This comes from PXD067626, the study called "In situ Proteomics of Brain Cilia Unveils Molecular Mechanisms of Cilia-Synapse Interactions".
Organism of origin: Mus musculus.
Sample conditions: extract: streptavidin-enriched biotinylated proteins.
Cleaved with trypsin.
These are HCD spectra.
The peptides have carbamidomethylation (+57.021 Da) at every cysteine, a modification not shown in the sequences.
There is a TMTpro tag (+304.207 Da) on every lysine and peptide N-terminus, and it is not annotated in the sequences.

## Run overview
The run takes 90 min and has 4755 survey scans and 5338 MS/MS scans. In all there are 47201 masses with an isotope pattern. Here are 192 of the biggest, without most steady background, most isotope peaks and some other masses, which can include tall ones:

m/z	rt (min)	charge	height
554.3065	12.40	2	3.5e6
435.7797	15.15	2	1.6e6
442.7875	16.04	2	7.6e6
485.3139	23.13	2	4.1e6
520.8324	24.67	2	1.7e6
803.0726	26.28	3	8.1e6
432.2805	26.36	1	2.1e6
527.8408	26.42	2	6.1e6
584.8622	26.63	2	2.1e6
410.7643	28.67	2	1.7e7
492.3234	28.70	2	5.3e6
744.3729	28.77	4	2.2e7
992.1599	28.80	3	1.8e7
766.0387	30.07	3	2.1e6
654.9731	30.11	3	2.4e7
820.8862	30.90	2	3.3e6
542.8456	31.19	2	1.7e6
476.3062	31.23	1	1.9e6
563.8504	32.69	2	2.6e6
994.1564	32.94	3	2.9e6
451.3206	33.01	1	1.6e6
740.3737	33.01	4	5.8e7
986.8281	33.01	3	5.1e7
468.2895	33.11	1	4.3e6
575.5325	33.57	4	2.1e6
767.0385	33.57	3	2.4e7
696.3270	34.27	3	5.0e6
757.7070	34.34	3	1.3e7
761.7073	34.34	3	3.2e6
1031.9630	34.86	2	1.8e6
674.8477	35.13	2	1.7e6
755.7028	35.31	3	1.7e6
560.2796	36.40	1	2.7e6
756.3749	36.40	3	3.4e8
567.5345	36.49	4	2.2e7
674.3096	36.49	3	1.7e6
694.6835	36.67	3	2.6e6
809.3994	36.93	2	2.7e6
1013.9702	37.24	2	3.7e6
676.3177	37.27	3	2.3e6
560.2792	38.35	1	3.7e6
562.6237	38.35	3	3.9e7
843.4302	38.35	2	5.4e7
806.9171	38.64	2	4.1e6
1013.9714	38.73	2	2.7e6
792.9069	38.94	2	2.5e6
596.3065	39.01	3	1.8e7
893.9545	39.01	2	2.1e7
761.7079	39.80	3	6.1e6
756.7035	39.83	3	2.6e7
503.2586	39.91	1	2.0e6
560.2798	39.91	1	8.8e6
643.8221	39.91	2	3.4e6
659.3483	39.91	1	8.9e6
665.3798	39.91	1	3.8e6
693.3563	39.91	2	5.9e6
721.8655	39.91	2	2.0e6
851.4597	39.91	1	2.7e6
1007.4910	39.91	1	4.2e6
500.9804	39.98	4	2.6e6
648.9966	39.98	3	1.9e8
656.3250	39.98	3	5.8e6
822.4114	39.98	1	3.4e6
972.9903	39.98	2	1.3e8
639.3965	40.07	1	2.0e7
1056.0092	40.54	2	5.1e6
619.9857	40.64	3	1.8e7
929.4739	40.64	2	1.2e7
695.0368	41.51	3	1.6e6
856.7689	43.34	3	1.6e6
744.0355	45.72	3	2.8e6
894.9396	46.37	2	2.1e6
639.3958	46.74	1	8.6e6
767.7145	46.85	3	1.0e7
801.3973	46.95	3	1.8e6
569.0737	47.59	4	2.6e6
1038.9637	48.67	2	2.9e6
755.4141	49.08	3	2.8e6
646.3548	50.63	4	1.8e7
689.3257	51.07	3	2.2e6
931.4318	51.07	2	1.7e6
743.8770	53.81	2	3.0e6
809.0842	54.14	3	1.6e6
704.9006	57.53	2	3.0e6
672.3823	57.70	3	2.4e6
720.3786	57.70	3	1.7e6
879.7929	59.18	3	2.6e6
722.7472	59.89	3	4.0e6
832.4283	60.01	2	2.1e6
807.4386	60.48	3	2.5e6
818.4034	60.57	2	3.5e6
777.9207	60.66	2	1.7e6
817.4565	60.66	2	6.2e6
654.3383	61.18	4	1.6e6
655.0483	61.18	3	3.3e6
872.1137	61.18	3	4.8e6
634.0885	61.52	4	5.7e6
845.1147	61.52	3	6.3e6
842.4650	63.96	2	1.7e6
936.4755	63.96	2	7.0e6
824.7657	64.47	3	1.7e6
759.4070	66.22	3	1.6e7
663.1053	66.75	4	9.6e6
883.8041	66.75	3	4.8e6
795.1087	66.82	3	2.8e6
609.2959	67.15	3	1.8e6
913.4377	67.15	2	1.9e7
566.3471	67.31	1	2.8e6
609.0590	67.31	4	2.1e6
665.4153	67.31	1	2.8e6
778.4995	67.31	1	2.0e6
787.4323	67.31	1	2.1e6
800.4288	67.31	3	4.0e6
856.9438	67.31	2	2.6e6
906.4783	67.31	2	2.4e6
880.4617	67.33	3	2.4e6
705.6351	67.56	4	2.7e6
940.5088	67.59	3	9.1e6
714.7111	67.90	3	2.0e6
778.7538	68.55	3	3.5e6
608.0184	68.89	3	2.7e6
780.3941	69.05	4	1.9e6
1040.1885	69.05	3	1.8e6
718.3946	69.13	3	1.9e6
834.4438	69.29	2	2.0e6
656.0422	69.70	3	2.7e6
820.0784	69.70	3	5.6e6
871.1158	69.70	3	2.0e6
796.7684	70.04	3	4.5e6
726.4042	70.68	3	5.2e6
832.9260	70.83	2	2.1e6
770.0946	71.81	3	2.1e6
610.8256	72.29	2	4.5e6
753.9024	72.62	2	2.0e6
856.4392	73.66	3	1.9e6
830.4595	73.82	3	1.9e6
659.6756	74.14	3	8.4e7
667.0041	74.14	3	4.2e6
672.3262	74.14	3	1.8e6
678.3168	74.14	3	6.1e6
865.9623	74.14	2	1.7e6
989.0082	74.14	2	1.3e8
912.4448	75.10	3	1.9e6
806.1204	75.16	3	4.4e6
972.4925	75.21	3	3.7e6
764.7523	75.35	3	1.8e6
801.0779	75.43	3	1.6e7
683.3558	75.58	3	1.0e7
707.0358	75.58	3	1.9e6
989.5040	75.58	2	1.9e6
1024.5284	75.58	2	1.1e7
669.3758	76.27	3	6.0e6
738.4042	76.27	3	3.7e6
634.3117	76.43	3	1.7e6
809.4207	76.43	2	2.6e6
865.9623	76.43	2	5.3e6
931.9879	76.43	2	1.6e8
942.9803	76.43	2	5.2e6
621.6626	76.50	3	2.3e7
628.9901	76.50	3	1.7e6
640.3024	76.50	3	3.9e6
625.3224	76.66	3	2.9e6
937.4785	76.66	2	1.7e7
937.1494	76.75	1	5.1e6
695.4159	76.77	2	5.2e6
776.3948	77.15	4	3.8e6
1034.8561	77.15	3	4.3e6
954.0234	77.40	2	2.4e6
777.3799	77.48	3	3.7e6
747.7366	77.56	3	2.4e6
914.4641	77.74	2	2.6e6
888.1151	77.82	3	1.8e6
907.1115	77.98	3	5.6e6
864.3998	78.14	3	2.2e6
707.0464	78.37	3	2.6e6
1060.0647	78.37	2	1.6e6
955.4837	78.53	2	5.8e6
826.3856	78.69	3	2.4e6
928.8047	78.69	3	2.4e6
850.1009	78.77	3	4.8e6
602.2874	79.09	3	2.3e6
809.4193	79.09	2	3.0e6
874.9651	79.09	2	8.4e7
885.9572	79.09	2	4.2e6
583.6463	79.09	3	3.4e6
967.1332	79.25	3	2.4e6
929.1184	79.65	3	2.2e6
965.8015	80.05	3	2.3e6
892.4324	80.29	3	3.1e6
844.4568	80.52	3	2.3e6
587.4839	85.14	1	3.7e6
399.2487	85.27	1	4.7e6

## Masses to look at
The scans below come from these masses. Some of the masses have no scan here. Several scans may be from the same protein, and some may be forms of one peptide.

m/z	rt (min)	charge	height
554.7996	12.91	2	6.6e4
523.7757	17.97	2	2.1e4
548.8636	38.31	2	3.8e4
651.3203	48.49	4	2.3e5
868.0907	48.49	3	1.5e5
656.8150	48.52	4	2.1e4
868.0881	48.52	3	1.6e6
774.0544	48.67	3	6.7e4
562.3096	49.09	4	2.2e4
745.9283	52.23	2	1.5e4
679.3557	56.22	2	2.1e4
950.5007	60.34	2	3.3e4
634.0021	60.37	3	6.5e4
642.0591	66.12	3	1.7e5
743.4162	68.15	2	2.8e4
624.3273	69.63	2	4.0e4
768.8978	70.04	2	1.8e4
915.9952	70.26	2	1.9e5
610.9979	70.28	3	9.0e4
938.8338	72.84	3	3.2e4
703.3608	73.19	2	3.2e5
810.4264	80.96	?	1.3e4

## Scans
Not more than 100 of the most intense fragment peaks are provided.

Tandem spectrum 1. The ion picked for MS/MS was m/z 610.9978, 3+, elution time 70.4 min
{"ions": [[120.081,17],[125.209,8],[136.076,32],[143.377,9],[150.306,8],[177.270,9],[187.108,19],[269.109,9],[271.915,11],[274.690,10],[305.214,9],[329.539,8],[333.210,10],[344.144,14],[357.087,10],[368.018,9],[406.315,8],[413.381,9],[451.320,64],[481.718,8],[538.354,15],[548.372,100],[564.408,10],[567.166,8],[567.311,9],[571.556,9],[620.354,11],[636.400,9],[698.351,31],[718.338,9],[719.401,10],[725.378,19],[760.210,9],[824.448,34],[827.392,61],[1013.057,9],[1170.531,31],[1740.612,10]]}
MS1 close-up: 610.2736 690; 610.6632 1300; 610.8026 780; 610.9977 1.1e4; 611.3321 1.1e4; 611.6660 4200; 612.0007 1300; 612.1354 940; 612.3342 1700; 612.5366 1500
Assigned peaks: 451.32 [y1], 548.37 [y2], 274.69 [y2^2+], 567.31 [b2], 698.35 [b3], 827.39 [b4], 1170.53 [b7], 344.14 [int(LDD)], 120.08 [imm F], 305.21 [cleaved tag]
Rank 1: FDMELDDLPK [90%]

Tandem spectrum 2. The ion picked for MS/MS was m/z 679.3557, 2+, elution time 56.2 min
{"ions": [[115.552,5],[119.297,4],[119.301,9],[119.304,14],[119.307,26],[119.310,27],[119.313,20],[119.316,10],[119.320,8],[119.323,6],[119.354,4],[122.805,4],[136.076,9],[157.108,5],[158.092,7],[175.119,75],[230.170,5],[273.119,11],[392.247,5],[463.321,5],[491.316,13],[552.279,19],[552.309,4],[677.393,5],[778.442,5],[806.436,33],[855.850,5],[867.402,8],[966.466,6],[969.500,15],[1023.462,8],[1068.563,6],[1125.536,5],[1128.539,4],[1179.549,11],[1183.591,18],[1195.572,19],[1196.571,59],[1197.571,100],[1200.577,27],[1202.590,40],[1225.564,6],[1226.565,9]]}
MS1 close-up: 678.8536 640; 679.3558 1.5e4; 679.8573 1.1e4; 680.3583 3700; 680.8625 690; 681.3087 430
Assigned peaks: 175.12 [y1], 552.28 [y4], 867.40 [y6], 966.47 [y7], 392.25 [b1], 491.32 [b2], 677.39 [b3], 806.44 [b4], 969.50 [b5], 1068.56 [b6], 1183.59 [b7], 157.11 [y1-H2O], 158.09 [y1-NH3], 273.12 [y2-NH3], 463.32 [a2], 778.44 [a4], 136.08 [imm Y]
Rank 1: SVWEYVDR [99%]

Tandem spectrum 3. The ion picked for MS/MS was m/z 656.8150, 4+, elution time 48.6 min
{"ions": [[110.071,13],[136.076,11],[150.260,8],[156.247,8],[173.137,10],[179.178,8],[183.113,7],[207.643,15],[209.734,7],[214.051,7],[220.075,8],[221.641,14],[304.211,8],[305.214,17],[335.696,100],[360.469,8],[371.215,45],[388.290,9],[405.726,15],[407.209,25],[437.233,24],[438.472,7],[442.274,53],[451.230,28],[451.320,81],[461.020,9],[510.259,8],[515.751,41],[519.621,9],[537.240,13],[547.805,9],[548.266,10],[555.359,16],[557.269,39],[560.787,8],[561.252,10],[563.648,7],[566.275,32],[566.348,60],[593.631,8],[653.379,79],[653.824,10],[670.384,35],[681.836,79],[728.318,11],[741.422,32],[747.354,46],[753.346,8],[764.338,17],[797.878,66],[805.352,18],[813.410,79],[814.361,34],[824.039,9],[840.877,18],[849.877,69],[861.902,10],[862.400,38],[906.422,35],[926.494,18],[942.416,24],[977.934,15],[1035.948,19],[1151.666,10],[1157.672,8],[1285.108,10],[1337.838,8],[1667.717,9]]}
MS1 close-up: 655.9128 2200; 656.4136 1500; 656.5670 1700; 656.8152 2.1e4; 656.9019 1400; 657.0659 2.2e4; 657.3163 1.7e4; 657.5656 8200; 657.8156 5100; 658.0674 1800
Assigned peaks: no ion series assigned
Rank 1: no reliable match

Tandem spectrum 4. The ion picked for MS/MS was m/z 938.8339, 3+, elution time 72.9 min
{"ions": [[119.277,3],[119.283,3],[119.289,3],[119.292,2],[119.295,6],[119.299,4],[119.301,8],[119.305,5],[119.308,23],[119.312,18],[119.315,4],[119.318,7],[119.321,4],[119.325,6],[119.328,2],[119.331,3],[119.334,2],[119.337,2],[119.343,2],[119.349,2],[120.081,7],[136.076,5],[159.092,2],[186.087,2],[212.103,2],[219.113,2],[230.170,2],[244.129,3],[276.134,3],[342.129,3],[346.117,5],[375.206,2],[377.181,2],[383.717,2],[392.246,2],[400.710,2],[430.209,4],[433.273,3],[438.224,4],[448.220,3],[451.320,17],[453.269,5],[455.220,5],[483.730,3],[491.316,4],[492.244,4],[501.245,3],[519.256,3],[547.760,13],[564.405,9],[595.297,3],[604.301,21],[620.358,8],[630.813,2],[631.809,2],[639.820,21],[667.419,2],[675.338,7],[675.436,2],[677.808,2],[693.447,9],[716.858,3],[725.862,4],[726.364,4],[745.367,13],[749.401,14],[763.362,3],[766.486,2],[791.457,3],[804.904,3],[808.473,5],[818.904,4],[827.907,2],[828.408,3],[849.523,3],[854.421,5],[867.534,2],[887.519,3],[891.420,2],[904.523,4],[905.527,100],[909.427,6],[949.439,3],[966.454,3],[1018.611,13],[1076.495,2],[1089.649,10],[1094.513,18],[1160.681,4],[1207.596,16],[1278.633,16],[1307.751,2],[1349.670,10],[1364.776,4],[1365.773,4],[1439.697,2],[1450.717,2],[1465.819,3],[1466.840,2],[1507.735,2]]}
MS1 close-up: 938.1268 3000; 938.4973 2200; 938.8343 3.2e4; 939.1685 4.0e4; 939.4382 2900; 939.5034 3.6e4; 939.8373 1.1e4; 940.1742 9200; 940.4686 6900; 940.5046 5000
Assigned peaks: 451.32 [y1], 564.41 [y2], 693.45 [y3], 808.47 [y4], 905.53 [y5], 453.27 [y5^2+], 1018.61 [y6], 1089.65 [y7], 1160.68 [y8], 1307.75 [y9], 1364.78 [y10], 1465.82 [y11], 392.25 [b1], 491.32 [b2], 620.36 [b3], 749.40 [b4], 909.43 [b5], 966.45 [b6], 1094.51 [b7], 1207.60 [b8], 1278.63 [b9], 1349.67 [b10], 1450.72 [b11], 1507.74 [b12], 675.44 [y3-H2O], 887.52 [y5-H2O], 891.42 [b5-H2O], 1076.50 [b7-H2O], 186.09 [int(GQ)], 219.11 [int(FA)], 244.13 [int(AAT)], 276.13 [int(GFA)], 342.13 [int(PDE)], 346.12 [int(CGQ)], 377.18 [int(ATGF)], 120.08 [imm F], 1365.77 [y10 M+1]
Rank 1: SVEECGQLAATGFAALPDELK [99%]

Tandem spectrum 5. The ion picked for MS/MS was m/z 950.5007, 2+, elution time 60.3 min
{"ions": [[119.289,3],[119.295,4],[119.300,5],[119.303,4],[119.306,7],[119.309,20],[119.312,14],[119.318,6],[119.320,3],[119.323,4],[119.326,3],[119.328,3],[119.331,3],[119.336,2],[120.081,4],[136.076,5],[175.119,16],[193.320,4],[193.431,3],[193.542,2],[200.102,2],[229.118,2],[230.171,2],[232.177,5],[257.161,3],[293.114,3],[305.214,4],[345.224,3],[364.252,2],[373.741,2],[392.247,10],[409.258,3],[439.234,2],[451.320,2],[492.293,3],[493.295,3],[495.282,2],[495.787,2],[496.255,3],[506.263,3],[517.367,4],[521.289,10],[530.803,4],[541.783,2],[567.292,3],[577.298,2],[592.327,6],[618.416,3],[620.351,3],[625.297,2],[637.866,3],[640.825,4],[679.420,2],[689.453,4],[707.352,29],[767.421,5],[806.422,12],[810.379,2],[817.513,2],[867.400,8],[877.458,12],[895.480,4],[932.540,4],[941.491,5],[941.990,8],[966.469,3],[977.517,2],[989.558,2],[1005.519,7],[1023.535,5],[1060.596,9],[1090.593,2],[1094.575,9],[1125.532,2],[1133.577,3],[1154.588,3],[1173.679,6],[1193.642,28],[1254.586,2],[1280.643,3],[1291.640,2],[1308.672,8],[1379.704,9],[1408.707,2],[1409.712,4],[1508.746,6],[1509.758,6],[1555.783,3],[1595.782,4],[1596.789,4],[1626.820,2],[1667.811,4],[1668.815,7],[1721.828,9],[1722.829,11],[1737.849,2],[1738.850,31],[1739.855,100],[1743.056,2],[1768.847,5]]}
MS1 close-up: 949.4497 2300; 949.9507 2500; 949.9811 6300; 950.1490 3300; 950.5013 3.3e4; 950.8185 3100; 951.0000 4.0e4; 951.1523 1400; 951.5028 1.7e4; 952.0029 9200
Assigned peaks: 175.12 [y1], 345.22 [y3], 492.29 [y4], 620.35 [y5], 767.42 [y6], 895.48 [y7], 1023.54 [y8], 1094.58 [y9], 1193.64 [y10], 1308.67 [y11], 1379.70 [y12], 1508.75 [y13], 392.25 [b1], 521.29 [b2], 592.33 [b3], 707.35 [b4], 806.42 [b5], 877.46 [b6], 1005.52 [b7], 1133.58 [b8], 1280.64 [b9], 1408.71 [b10], 1555.78 [b11], 1626.82 [b12], 257.16 [y2-NH3], 1291.64 [y11-NH3], 364.25 [a1], 493.30 [a2], 977.52 [a7], 941.49 [parent-H2O^2+], 941.99 [parent-NH3^2+], 120.08 [imm F], 305.21 [cleaved tag], 1409.71 [b10 M+1], 1509.76 [y13 M+1]
Rank 1: SEADVAQQFQFAVR [99%]

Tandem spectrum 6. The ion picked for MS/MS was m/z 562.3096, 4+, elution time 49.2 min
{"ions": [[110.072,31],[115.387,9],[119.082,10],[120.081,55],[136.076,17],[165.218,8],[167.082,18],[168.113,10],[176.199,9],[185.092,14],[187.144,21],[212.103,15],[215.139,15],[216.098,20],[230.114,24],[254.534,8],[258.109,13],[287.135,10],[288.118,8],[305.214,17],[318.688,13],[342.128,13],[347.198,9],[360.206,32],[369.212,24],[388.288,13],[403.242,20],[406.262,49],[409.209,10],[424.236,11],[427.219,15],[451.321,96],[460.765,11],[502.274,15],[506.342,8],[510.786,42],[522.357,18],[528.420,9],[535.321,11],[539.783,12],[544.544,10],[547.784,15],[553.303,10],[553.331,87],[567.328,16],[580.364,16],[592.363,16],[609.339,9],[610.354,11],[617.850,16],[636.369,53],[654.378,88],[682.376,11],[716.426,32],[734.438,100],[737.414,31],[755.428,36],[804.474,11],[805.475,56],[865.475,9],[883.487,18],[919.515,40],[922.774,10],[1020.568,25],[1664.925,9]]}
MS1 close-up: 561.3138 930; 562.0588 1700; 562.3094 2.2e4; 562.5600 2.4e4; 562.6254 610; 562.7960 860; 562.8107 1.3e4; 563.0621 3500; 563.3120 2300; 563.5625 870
Assigned peaks: 451.32 [y1], 522.36 [y2], 734.44 [y4], 805.48 [y5], 403.24 [y5^2+], 919.52 [y6], 1020.57 [y7], 510.79 [y7^2+], 567.33 [y8^2+], 617.85 [y9^2+], 682.38 [y10^2+], 406.26 [b1], 553.33 [b2], 654.38 [b3], 755.43 [b4], 883.49 [b5], 716.43 [y4-H2O], 502.27 [y7-NH3^2+], 609.34 [y9-NH3^2+], 535.32 [b2-H2O], 636.37 [b3-H2O], 737.41 [b4-H2O], 865.48 [b5-H2O], 187.14 [int(TI-CO)], 212.10 [int(TQ-H2O)], 215.14 [int(TI)], 216.10 [int(TN)], 230.11 [int(TQ)], 258.11 [int(QE)], 287.14 [int(TNA)], 120.08 [imm F], 305.21 [cleaved tag]
Rank 1: TFTTQETITNAET(-h2o)AK [60%]; else TFTTQETITNAE(-h2o)TAK [30%]
Localization is not certain.

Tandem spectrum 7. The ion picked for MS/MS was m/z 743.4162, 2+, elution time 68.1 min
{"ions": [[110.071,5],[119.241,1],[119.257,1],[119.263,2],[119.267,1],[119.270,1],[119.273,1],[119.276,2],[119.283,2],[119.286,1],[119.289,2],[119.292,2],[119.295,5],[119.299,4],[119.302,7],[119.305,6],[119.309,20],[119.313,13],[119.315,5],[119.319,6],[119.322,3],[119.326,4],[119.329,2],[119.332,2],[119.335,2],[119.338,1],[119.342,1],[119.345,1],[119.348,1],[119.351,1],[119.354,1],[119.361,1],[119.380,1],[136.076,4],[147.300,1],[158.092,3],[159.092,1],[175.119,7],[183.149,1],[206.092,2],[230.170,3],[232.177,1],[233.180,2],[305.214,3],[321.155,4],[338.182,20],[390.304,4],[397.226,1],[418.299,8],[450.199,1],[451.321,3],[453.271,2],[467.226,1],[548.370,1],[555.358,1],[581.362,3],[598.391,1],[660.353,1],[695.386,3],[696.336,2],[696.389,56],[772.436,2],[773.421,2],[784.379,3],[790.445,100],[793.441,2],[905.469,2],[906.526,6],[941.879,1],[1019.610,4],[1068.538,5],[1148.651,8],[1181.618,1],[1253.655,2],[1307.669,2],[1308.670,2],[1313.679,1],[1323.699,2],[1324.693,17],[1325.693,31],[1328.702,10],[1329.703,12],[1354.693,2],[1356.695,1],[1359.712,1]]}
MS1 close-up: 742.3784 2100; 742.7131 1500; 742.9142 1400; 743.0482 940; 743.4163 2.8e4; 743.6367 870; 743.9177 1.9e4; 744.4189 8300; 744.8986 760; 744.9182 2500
Assigned peaks: 175.12 [y1], 338.18 [y2], 467.23 [y3], 790.45 [y6], 905.47 [y7], 1068.54 [y8], 418.30 [b1], 581.36 [b2], 696.39 [b3], 793.44 [b4], 906.53 [b5], 1019.61 [b6], 1148.65 [b7], 158.09 [y1-NH3], 321.16 [y2-NH3], 450.20 [y3-NH3], 772.44 [y6-H2O], 773.42 [y6-NH3], 390.30 [a1], 453.27 [int(PLLE)], 136.08 [imm Y], 305.21 [cleaved tag]
Rank 1: LYDPLLEYR [99%]

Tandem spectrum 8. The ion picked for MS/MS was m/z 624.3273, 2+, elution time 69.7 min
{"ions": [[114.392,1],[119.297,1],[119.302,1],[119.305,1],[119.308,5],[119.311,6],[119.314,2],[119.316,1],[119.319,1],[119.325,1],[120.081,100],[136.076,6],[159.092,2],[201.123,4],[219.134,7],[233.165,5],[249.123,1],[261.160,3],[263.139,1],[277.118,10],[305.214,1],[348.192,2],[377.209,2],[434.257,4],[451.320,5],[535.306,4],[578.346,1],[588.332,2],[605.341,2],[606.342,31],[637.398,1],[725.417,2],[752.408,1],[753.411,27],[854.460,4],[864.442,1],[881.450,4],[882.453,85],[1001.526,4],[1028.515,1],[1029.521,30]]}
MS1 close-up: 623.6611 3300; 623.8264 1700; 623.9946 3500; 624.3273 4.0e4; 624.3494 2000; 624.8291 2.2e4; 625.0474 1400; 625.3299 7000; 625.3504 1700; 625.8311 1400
Assigned peaks: 219.13 [y2], 434.26 [b1], 535.31 [b2], 606.34 [b3], 753.41 [b4], 882.45 [b5], 1029.52 [b6], 201.12 [y2-H2O], 348.19 [y3-H2O], 588.33 [b3-H2O], 864.44 [b5-H2O], 578.35 [a3], 725.42 [a4], 854.46 [a5], 1001.53 [a6], 233.17 [int(FL-CO)], 249.12 [int(FE-CO)], 261.16 [int(FL)], 277.12 [int(FE)], 120.08 [imm F], 305.21 [cleaved tag]
Rank 1: ETAFEFLS [99%]

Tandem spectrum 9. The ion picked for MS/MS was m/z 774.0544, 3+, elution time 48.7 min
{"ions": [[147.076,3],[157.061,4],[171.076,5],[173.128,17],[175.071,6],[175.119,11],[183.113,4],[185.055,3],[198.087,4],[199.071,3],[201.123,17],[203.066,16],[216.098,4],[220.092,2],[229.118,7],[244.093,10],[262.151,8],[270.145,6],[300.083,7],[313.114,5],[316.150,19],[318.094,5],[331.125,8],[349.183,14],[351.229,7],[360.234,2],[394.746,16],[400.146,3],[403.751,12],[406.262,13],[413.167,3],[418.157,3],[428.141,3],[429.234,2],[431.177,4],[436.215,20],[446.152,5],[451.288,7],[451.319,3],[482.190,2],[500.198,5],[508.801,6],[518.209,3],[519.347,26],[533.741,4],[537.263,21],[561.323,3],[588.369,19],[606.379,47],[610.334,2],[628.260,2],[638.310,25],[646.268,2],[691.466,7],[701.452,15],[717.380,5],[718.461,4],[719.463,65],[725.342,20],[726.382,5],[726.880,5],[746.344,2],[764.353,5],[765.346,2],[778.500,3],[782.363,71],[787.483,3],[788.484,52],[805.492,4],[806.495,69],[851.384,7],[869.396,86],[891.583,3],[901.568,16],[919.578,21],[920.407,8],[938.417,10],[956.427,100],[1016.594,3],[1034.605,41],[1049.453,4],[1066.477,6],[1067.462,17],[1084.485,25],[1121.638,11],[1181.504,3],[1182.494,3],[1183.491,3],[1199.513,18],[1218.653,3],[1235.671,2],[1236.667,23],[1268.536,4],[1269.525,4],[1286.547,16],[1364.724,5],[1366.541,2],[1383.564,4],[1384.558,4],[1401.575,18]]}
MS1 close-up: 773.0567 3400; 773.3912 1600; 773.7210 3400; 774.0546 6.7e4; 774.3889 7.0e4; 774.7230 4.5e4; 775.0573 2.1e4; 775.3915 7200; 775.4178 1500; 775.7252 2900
Assigned peaks: 175.12 [y1], 262.15 [y2], 349.18 [y3], 436.22 [y4], 537.26 [y5], 638.31 [y6], 725.34 [y7], 782.36 [y8], 869.40 [y9], 956.43 [y10], 1084.49 [y11], 1199.51 [y12], 1286.55 [y13], 1401.58 [y14], 406.26 [b1], 519.35 [b2], 606.38 [b3], 719.46 [b4], 806.50 [b5], 919.58 [b6], 1034.61 [b7], 1121.64 [b8], 1236.67 [b9], 1364.72 [b10], 764.35 [y8-H2O], 851.38 [y9-H2O], 938.42 [y10-H2O], 1066.48 [y11-H2O], 1067.46 [y11-NH3], 533.74 [y11-H2O^2+], 1181.50 [y12-H2O], 1182.49 [y12-NH3], 1268.54 [y13-H2O], 1269.53 [y13-NH3], 1383.56 [y14-H2O], 1384.56 [y14-NH3], 588.37 [b3-H2O], 701.45 [b4-H2O], 788.48 [b5-H2O], 901.57 [b6-H2O], 1016.59 [b7-H2O], 1218.65 [b9-H2O], 691.47 [a4], 778.50 [a5], 891.58 [a6], 147.08 [int(SS-CO)], 157.06 [int(SS-H2O)], 173.13 [int(LS-CO)], 175.07 [int(SS)], 183.11 [int(LS-H2O)], 185.06 [int(DS-H2O)], 198.09 [int(QS-H2O)], 201.12 [int(LS)], 203.07 [int(DS)], 216.10 [int(QS)], 229.12 [int(LD)], 244.09 [int(DQ)], 300.08 [int(DSD-H2O)], 313.11 [int(SDQ-H2O)], 316.15 [int(SLD)], 318.09 [int(DSD)], 331.13 [int(SDQ)], 418.16 [int(SDQS)], 429.23 [int(LSLD)], 431.18 [int(LDSD)], 446.15 [int(DSDQ)], 1183.49 [y12-NH3 M+1]
Rank 1: TLSLSLDSDQSSGSTTSSSR [99%]

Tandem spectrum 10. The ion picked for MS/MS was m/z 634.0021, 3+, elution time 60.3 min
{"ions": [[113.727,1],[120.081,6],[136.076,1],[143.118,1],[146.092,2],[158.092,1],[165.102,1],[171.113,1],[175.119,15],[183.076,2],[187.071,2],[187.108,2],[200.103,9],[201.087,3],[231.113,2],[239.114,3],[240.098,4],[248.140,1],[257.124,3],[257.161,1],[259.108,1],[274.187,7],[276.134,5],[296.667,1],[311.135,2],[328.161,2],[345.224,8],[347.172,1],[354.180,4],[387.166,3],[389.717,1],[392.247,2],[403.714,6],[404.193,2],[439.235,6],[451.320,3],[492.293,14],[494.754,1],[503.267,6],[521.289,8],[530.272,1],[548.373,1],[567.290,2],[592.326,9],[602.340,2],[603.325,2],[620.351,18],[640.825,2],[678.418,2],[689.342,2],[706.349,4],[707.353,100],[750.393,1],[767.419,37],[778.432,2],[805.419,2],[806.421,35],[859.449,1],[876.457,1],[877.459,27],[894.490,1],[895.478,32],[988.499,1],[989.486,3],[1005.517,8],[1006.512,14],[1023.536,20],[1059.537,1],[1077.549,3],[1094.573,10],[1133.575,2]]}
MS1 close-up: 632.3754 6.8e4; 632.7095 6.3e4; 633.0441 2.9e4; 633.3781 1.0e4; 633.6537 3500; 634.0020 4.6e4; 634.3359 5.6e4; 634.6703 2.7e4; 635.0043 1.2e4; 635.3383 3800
The same neutral mass as scan 5, at another charge and at about the same time. Shared peaks include that scan's y1, y3, y4, y5, y6, y7, y8 and y9.
Assigned peaks: 175.12 [y1], 274.19 [y2], 345.22 [y3], 492.29 [y4], 620.35 [y5], 767.42 [y6], 895.48 [y7], 1023.54 [y8], 1094.57 [y9], 392.25 [b1], 521.29 [b2], 592.33 [b3], 707.35 [b4], 806.42 [b5], 877.46 [b6], 1005.52 [b7], 1133.58 [b8], 158.09 [y1-NH3], 257.16 [y2-NH3], 603.33 [y5-NH3], 750.39 [y6-NH3], 1006.51 [y8-NH3], 1077.55 [y9-NH3], 689.34 [b4-H2O], 859.45 [b6-H2O], 988.50 [b7-NH3], 143.12 [int(VA-CO)], 171.11 [int(VA)], 183.08 [int(EA-H2O)], 187.07 [int(AD)], 200.10 [int(AQ)], 201.09 [int(EA)], 248.14 [int(QF-CO)], 257.12 [int(QQ)], 276.13 [int(QF)], 328.16 [int(AQQ)], 347.17 [int(QFA)], 404.19 [int(QQF)], 120.08 [imm F]
Rank 1: SEADVAQQFQFAVR [99%]

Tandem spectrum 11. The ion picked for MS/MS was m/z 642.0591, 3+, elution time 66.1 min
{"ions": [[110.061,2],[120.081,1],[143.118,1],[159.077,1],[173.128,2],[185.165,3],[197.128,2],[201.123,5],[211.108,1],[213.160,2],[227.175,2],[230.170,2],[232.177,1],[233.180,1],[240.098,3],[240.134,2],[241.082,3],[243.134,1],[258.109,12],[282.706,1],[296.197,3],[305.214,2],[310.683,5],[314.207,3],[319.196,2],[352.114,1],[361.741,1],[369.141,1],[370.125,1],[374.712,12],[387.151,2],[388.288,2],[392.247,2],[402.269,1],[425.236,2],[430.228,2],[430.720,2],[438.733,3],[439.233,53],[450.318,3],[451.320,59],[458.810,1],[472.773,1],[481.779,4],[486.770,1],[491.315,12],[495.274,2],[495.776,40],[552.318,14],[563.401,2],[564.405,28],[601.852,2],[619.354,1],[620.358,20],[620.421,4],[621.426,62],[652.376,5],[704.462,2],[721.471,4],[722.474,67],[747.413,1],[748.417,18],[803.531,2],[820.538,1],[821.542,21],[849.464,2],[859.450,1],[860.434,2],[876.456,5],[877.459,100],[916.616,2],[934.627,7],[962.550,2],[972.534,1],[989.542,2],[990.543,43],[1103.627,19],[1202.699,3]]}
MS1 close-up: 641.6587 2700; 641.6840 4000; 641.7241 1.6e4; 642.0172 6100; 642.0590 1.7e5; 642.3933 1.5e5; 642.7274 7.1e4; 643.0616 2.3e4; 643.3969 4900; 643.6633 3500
Assigned peaks: 451.32 [y1], 564.41 [y2], 282.71 [y2^2+], 621.43 [y3], 722.47 [y4], 361.74 [y4^2+], 821.54 [y5], 934.63 [y6], 392.25 [b1], 491.32 [b2], 620.36 [b3], 748.42 [b4], 877.46 [b5], 990.54 [b6], 1103.63 [b7], 1202.70 [b8], 704.46 [y4-H2O], 803.53 [y5-H2O], 402.27 [y5-H2O^2+], 916.62 [y6-H2O], 458.81 [y6-H2O^2+], 859.45 [b5-H2O], 860.43 [b5-NH3], 972.53 [b6-H2O], 849.46 [a5], 962.55 [a6], 159.08 [int(TG)], 173.13 [int(VT-CO)], 185.17 [int(LV-CO)], 201.12 [int(VT)], 213.16 [int(LV)], 227.18 [int(IL)], 240.10 [int(EQ-H2O)], 243.13 [int(EI)], 258.11 [int(EQ)], 296.20 [int(LVT-H2O)], 314.21 [int(LVT)], 369.14 [int(EQE-H2O)], 387.15 [int(EQE)], 305.21 [cleaved tag]
Rank 1: SVEQEILVTGIK [99%]

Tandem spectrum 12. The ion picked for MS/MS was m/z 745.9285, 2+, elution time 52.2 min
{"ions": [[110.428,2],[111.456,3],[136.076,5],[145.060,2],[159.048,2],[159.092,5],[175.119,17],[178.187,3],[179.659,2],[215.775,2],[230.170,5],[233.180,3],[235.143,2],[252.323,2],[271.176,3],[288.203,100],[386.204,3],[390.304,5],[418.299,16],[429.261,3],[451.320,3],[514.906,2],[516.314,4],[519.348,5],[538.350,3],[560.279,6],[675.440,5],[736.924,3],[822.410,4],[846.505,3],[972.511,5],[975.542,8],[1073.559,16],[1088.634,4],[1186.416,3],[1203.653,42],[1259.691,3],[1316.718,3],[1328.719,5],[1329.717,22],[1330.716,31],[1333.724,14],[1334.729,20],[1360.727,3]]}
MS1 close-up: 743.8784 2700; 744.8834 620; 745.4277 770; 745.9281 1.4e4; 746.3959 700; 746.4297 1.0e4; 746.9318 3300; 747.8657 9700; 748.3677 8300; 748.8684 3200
Assigned peaks: 175.12 [y1], 288.20 [y2], 516.31 [y4], 972.51 [y9], 1073.56 [y10], 418.30 [b1], 519.35 [b2], 675.44 [b4], 846.51 [b6], 975.54 [b7], 1088.63 [b8], 1203.65 [b9], 271.18 [y2-NH3], 386.20 [y3-NH3], 390.30 [a1], 736.92 [parent-H2O^2+]
Rank 1: ITGVNGEIDIR [99%]

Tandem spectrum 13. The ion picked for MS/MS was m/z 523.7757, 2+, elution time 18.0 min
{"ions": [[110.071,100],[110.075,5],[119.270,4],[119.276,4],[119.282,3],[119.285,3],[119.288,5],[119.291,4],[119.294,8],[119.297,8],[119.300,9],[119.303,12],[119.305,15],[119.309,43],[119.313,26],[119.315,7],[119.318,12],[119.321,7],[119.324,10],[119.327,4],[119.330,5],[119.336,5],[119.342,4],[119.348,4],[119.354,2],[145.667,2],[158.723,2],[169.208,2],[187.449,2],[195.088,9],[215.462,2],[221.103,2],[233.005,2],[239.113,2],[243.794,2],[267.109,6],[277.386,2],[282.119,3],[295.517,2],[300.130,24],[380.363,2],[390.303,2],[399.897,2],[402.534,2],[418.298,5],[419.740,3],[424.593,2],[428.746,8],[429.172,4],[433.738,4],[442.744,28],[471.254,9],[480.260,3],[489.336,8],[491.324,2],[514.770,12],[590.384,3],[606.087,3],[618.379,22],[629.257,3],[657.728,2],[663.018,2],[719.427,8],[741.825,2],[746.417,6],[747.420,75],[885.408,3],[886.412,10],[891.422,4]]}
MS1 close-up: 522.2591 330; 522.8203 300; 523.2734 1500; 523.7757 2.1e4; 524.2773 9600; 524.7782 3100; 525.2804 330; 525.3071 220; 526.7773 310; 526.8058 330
Assigned peaks: 300.13 [y3], 429.17 [y4], 629.26 [y6], 418.30 [b1], 489.34 [b2], 618.38 [b3], 747.42 [b4], 442.74 [b5^2+], 471.25 [b6^2+], 282.12 [y3-H2O], 433.74 [b5-H2O^2+], 390.30 [a1], 590.38 [a3], 719.43 [a4], 514.77 [parent-H2O^2+], 195.09 [int(HG)], 239.11 [int(EH-CO)], 267.11 [int(EH)], 110.07 [imm H]
Rank 1: LAEEHGS [98%]

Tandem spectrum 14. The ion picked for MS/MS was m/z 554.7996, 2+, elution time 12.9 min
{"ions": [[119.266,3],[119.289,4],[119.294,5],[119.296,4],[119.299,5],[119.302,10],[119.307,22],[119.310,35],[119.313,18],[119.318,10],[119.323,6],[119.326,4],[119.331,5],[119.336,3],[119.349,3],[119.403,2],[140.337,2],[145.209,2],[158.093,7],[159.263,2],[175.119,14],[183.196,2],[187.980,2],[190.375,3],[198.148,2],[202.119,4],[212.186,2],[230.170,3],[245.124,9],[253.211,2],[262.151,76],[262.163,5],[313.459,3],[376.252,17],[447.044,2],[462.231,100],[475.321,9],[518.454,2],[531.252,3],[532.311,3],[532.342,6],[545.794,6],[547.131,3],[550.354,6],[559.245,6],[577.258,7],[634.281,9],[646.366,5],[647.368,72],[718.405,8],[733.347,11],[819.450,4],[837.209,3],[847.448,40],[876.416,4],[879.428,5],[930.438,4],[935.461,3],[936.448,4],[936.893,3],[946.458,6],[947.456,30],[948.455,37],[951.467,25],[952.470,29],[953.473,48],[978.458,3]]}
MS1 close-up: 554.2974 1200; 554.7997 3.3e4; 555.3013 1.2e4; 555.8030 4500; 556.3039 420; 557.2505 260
Assigned peaks: 175.12 [y1], 262.15 [y2], 462.23 [y4], 577.26 [y5], 634.28 [y6], 475.32 [b2], 532.34 [b3], 647.37 [b4], 718.41 [b5], 847.45 [b6], 158.09 [y1-NH3], 245.12 [y2-NH3], 559.25 [y5-H2O], 819.45 [a6], 545.79 [parent-H2O^2+]
Rank 1: GLGDAESR [75%]

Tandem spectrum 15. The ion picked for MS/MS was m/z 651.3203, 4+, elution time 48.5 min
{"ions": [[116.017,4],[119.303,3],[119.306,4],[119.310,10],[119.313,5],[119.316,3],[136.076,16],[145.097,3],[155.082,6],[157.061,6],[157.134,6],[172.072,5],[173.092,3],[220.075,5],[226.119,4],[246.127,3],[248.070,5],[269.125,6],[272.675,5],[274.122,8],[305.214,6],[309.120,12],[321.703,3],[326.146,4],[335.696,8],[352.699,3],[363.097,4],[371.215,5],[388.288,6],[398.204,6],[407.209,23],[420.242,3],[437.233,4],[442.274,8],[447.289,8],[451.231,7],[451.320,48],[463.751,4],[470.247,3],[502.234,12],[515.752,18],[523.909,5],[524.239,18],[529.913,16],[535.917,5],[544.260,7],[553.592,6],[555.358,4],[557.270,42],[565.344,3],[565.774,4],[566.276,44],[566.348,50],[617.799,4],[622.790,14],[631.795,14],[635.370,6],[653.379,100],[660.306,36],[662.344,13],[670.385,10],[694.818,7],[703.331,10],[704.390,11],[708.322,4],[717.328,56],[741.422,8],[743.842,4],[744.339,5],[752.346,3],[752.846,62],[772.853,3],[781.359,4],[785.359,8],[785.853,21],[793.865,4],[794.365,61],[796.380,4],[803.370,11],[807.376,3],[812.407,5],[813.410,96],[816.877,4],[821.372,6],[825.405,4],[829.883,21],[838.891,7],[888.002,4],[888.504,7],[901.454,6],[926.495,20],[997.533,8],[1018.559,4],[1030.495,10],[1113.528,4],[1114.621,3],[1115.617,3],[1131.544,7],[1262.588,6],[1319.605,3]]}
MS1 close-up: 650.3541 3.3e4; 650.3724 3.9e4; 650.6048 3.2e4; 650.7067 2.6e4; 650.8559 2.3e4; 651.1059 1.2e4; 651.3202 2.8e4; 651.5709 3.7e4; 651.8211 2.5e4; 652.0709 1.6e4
Assigned peaks: 451.32 [y1], 566.35 [y2], 653.38 [y3], 813.41 [y4], 407.21 [y4^2+], 926.50 [y5], 463.75 [y5^2+], 997.53 [y6], 442.27 [b1], 555.36 [b2], 670.39 [b3], 335.70 [b3^2+], 741.42 [b4], 371.22 [b4^2+], 901.45 [b5], 451.23 [b5^2+], 1030.50 [b6], 515.75 [b6^2+], 1131.54 [b7], 566.28 [b7^2+], 1262.59 [b8], 631.80 [b8^2+], 1319.61 [b9], 660.31 [b9^2+], 717.33 [b10^2+], 752.85 [b11^2+], 803.37 [b12^2+], 838.89 [b13^2+], 635.37 [y3-H2O], 796.38 [y4-NH3], 398.20 [y4-H2O^2+], 1113.53 [b7-H2O], 557.27 [b7-H2O^2+], 622.79 [b8-H2O^2+], 708.32 [b10-H2O^2+], 743.84 [b11-H2O^2+], 744.34 [b11-NH3^2+], 794.37 [b12-H2O^2+], 829.88 [b13-H2O^2+], 145.10 [int(AT-CO)], 155.08 [int(AT-H2O)], 172.07 [int(GN)], 173.09 [int(AT)], 220.08 [int(CS-CO)], 246.13 [int(IC-CO)], 248.07 [int(CS)], 274.12 [int(IC)], 363.10 [int(CSD)], 305.21 [cleaved tag]
Rank 1: HLDACETMGNATAICSDK [99%]

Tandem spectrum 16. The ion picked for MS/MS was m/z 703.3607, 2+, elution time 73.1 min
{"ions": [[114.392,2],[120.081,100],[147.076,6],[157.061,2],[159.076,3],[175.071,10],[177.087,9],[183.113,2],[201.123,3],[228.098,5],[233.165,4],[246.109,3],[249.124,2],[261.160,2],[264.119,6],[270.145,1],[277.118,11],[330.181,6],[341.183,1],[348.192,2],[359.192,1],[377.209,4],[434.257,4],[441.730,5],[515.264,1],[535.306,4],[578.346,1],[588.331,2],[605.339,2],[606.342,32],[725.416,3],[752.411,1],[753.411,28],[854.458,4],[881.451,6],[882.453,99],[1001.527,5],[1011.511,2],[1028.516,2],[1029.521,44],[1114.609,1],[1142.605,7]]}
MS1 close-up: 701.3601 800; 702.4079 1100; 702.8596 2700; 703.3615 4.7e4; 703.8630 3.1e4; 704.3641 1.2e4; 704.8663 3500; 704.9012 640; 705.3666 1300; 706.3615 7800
Against scan 8, this peptide measures about 158.07 Da heavier. Shared peaks include that scan's b1, b2, b3, b4, b5 and b6.
Assigned peaks: 177.09 [y2], 264.12 [y3], 434.26 [b1], 535.31 [b2], 606.34 [b3], 753.41 [b4], 882.45 [b5], 1029.52 [b6], 1142.61 [b7], 159.08 [y2-H2O], 246.11 [y3-H2O], 359.19 [y4-H2O], 588.33 [b3-H2O], 1011.51 [b6-H2O], 578.35 [a3], 725.42 [a4], 854.46 [a5], 1001.53 [a6], 1114.61 [a7], 147.08 [int(SS-CO)], 157.06 [int(SS-H2O)], 175.07 [int(SS)], 183.11 [int(LS-H2O)], 201.12 [int(LS)], 233.17 [int(FL-CO)], 249.12 [int(FE-CO)], 261.16 [int(FL)], 277.12 [int(FE)], 330.18 [int(FLS-H2O)], 348.19 [int(FLS)], 120.08 [imm F]
Rank 1: ETAFEFLSSA [99%]

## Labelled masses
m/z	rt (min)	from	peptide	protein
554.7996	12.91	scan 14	GLGDAESR (uncertain)	-
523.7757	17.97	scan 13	LAEEHGS	Atp5f1b
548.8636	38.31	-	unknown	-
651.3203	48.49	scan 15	HLDACETMGNATAICSDK	Atp2b1 (or a close relative)
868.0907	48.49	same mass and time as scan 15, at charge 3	HLDACETMGNATAICSDK	Atp2b1 (or a close relative)
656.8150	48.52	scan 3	unknown	-
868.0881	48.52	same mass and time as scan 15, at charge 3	HLDACETMGNATAICSDK	Atp2b1 (or a close relative)
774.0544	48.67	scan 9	TLSLSLDSDQSSGSTTSSSR	Sbf1
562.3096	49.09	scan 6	TFTTQETITNAET(-h2o)AK (site uncertain)	Gpi
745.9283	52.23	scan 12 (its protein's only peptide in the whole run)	ITGVNGEIDIR	Bltp3b (rests on one peptide)
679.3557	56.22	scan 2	SVWEYVDR	Sbf1
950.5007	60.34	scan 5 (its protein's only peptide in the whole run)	SEADVAQQFQFAVR	Tubgcp3 (rests on one peptide)
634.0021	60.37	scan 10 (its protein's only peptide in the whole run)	SEADVAQQFQFAVR	Tubgcp3 (rests on one peptide)
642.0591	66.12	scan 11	SVEQEILVTGIK	Atp5f1b
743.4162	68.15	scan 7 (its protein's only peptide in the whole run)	LYDPLLEYR	Mtmr2 (rests on one peptide)
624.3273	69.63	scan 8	ETAFEFLS	Mdh1
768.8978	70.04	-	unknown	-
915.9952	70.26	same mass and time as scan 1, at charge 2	FDMELDDLPK	Mapk1 (or a close relative)
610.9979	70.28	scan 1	FDMELDDLPK	Mapk1 (or a close relative)
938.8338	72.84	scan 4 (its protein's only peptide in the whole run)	SVEECGQLAATGFAALPDELK	Plin4 (rests on one peptide)
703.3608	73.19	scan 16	ETAFEFLSSA	Mdh1
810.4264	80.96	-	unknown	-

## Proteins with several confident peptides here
- Scans 2 and 9: 2 peptides of Myotubularin-related protein 5 (Sbf1, Q6ZPE2). These scans cover residues 1552-1559 and 1721-1740 of its 1867 residues.
- Scans 8 and 16: 2 peptides of Malate dehydrogenase, cytoplasmic (Mdh1, P14152). These scans cover residues 325-334 of its 334 residues.
- Scans 11 and 13: 2 peptides of ATP synthase F(1) complex catalytic subunit beta, mitochondrial (Atp5f1b, P56480). These scans cover residues 177-188 and 523-529 of its 529 residues.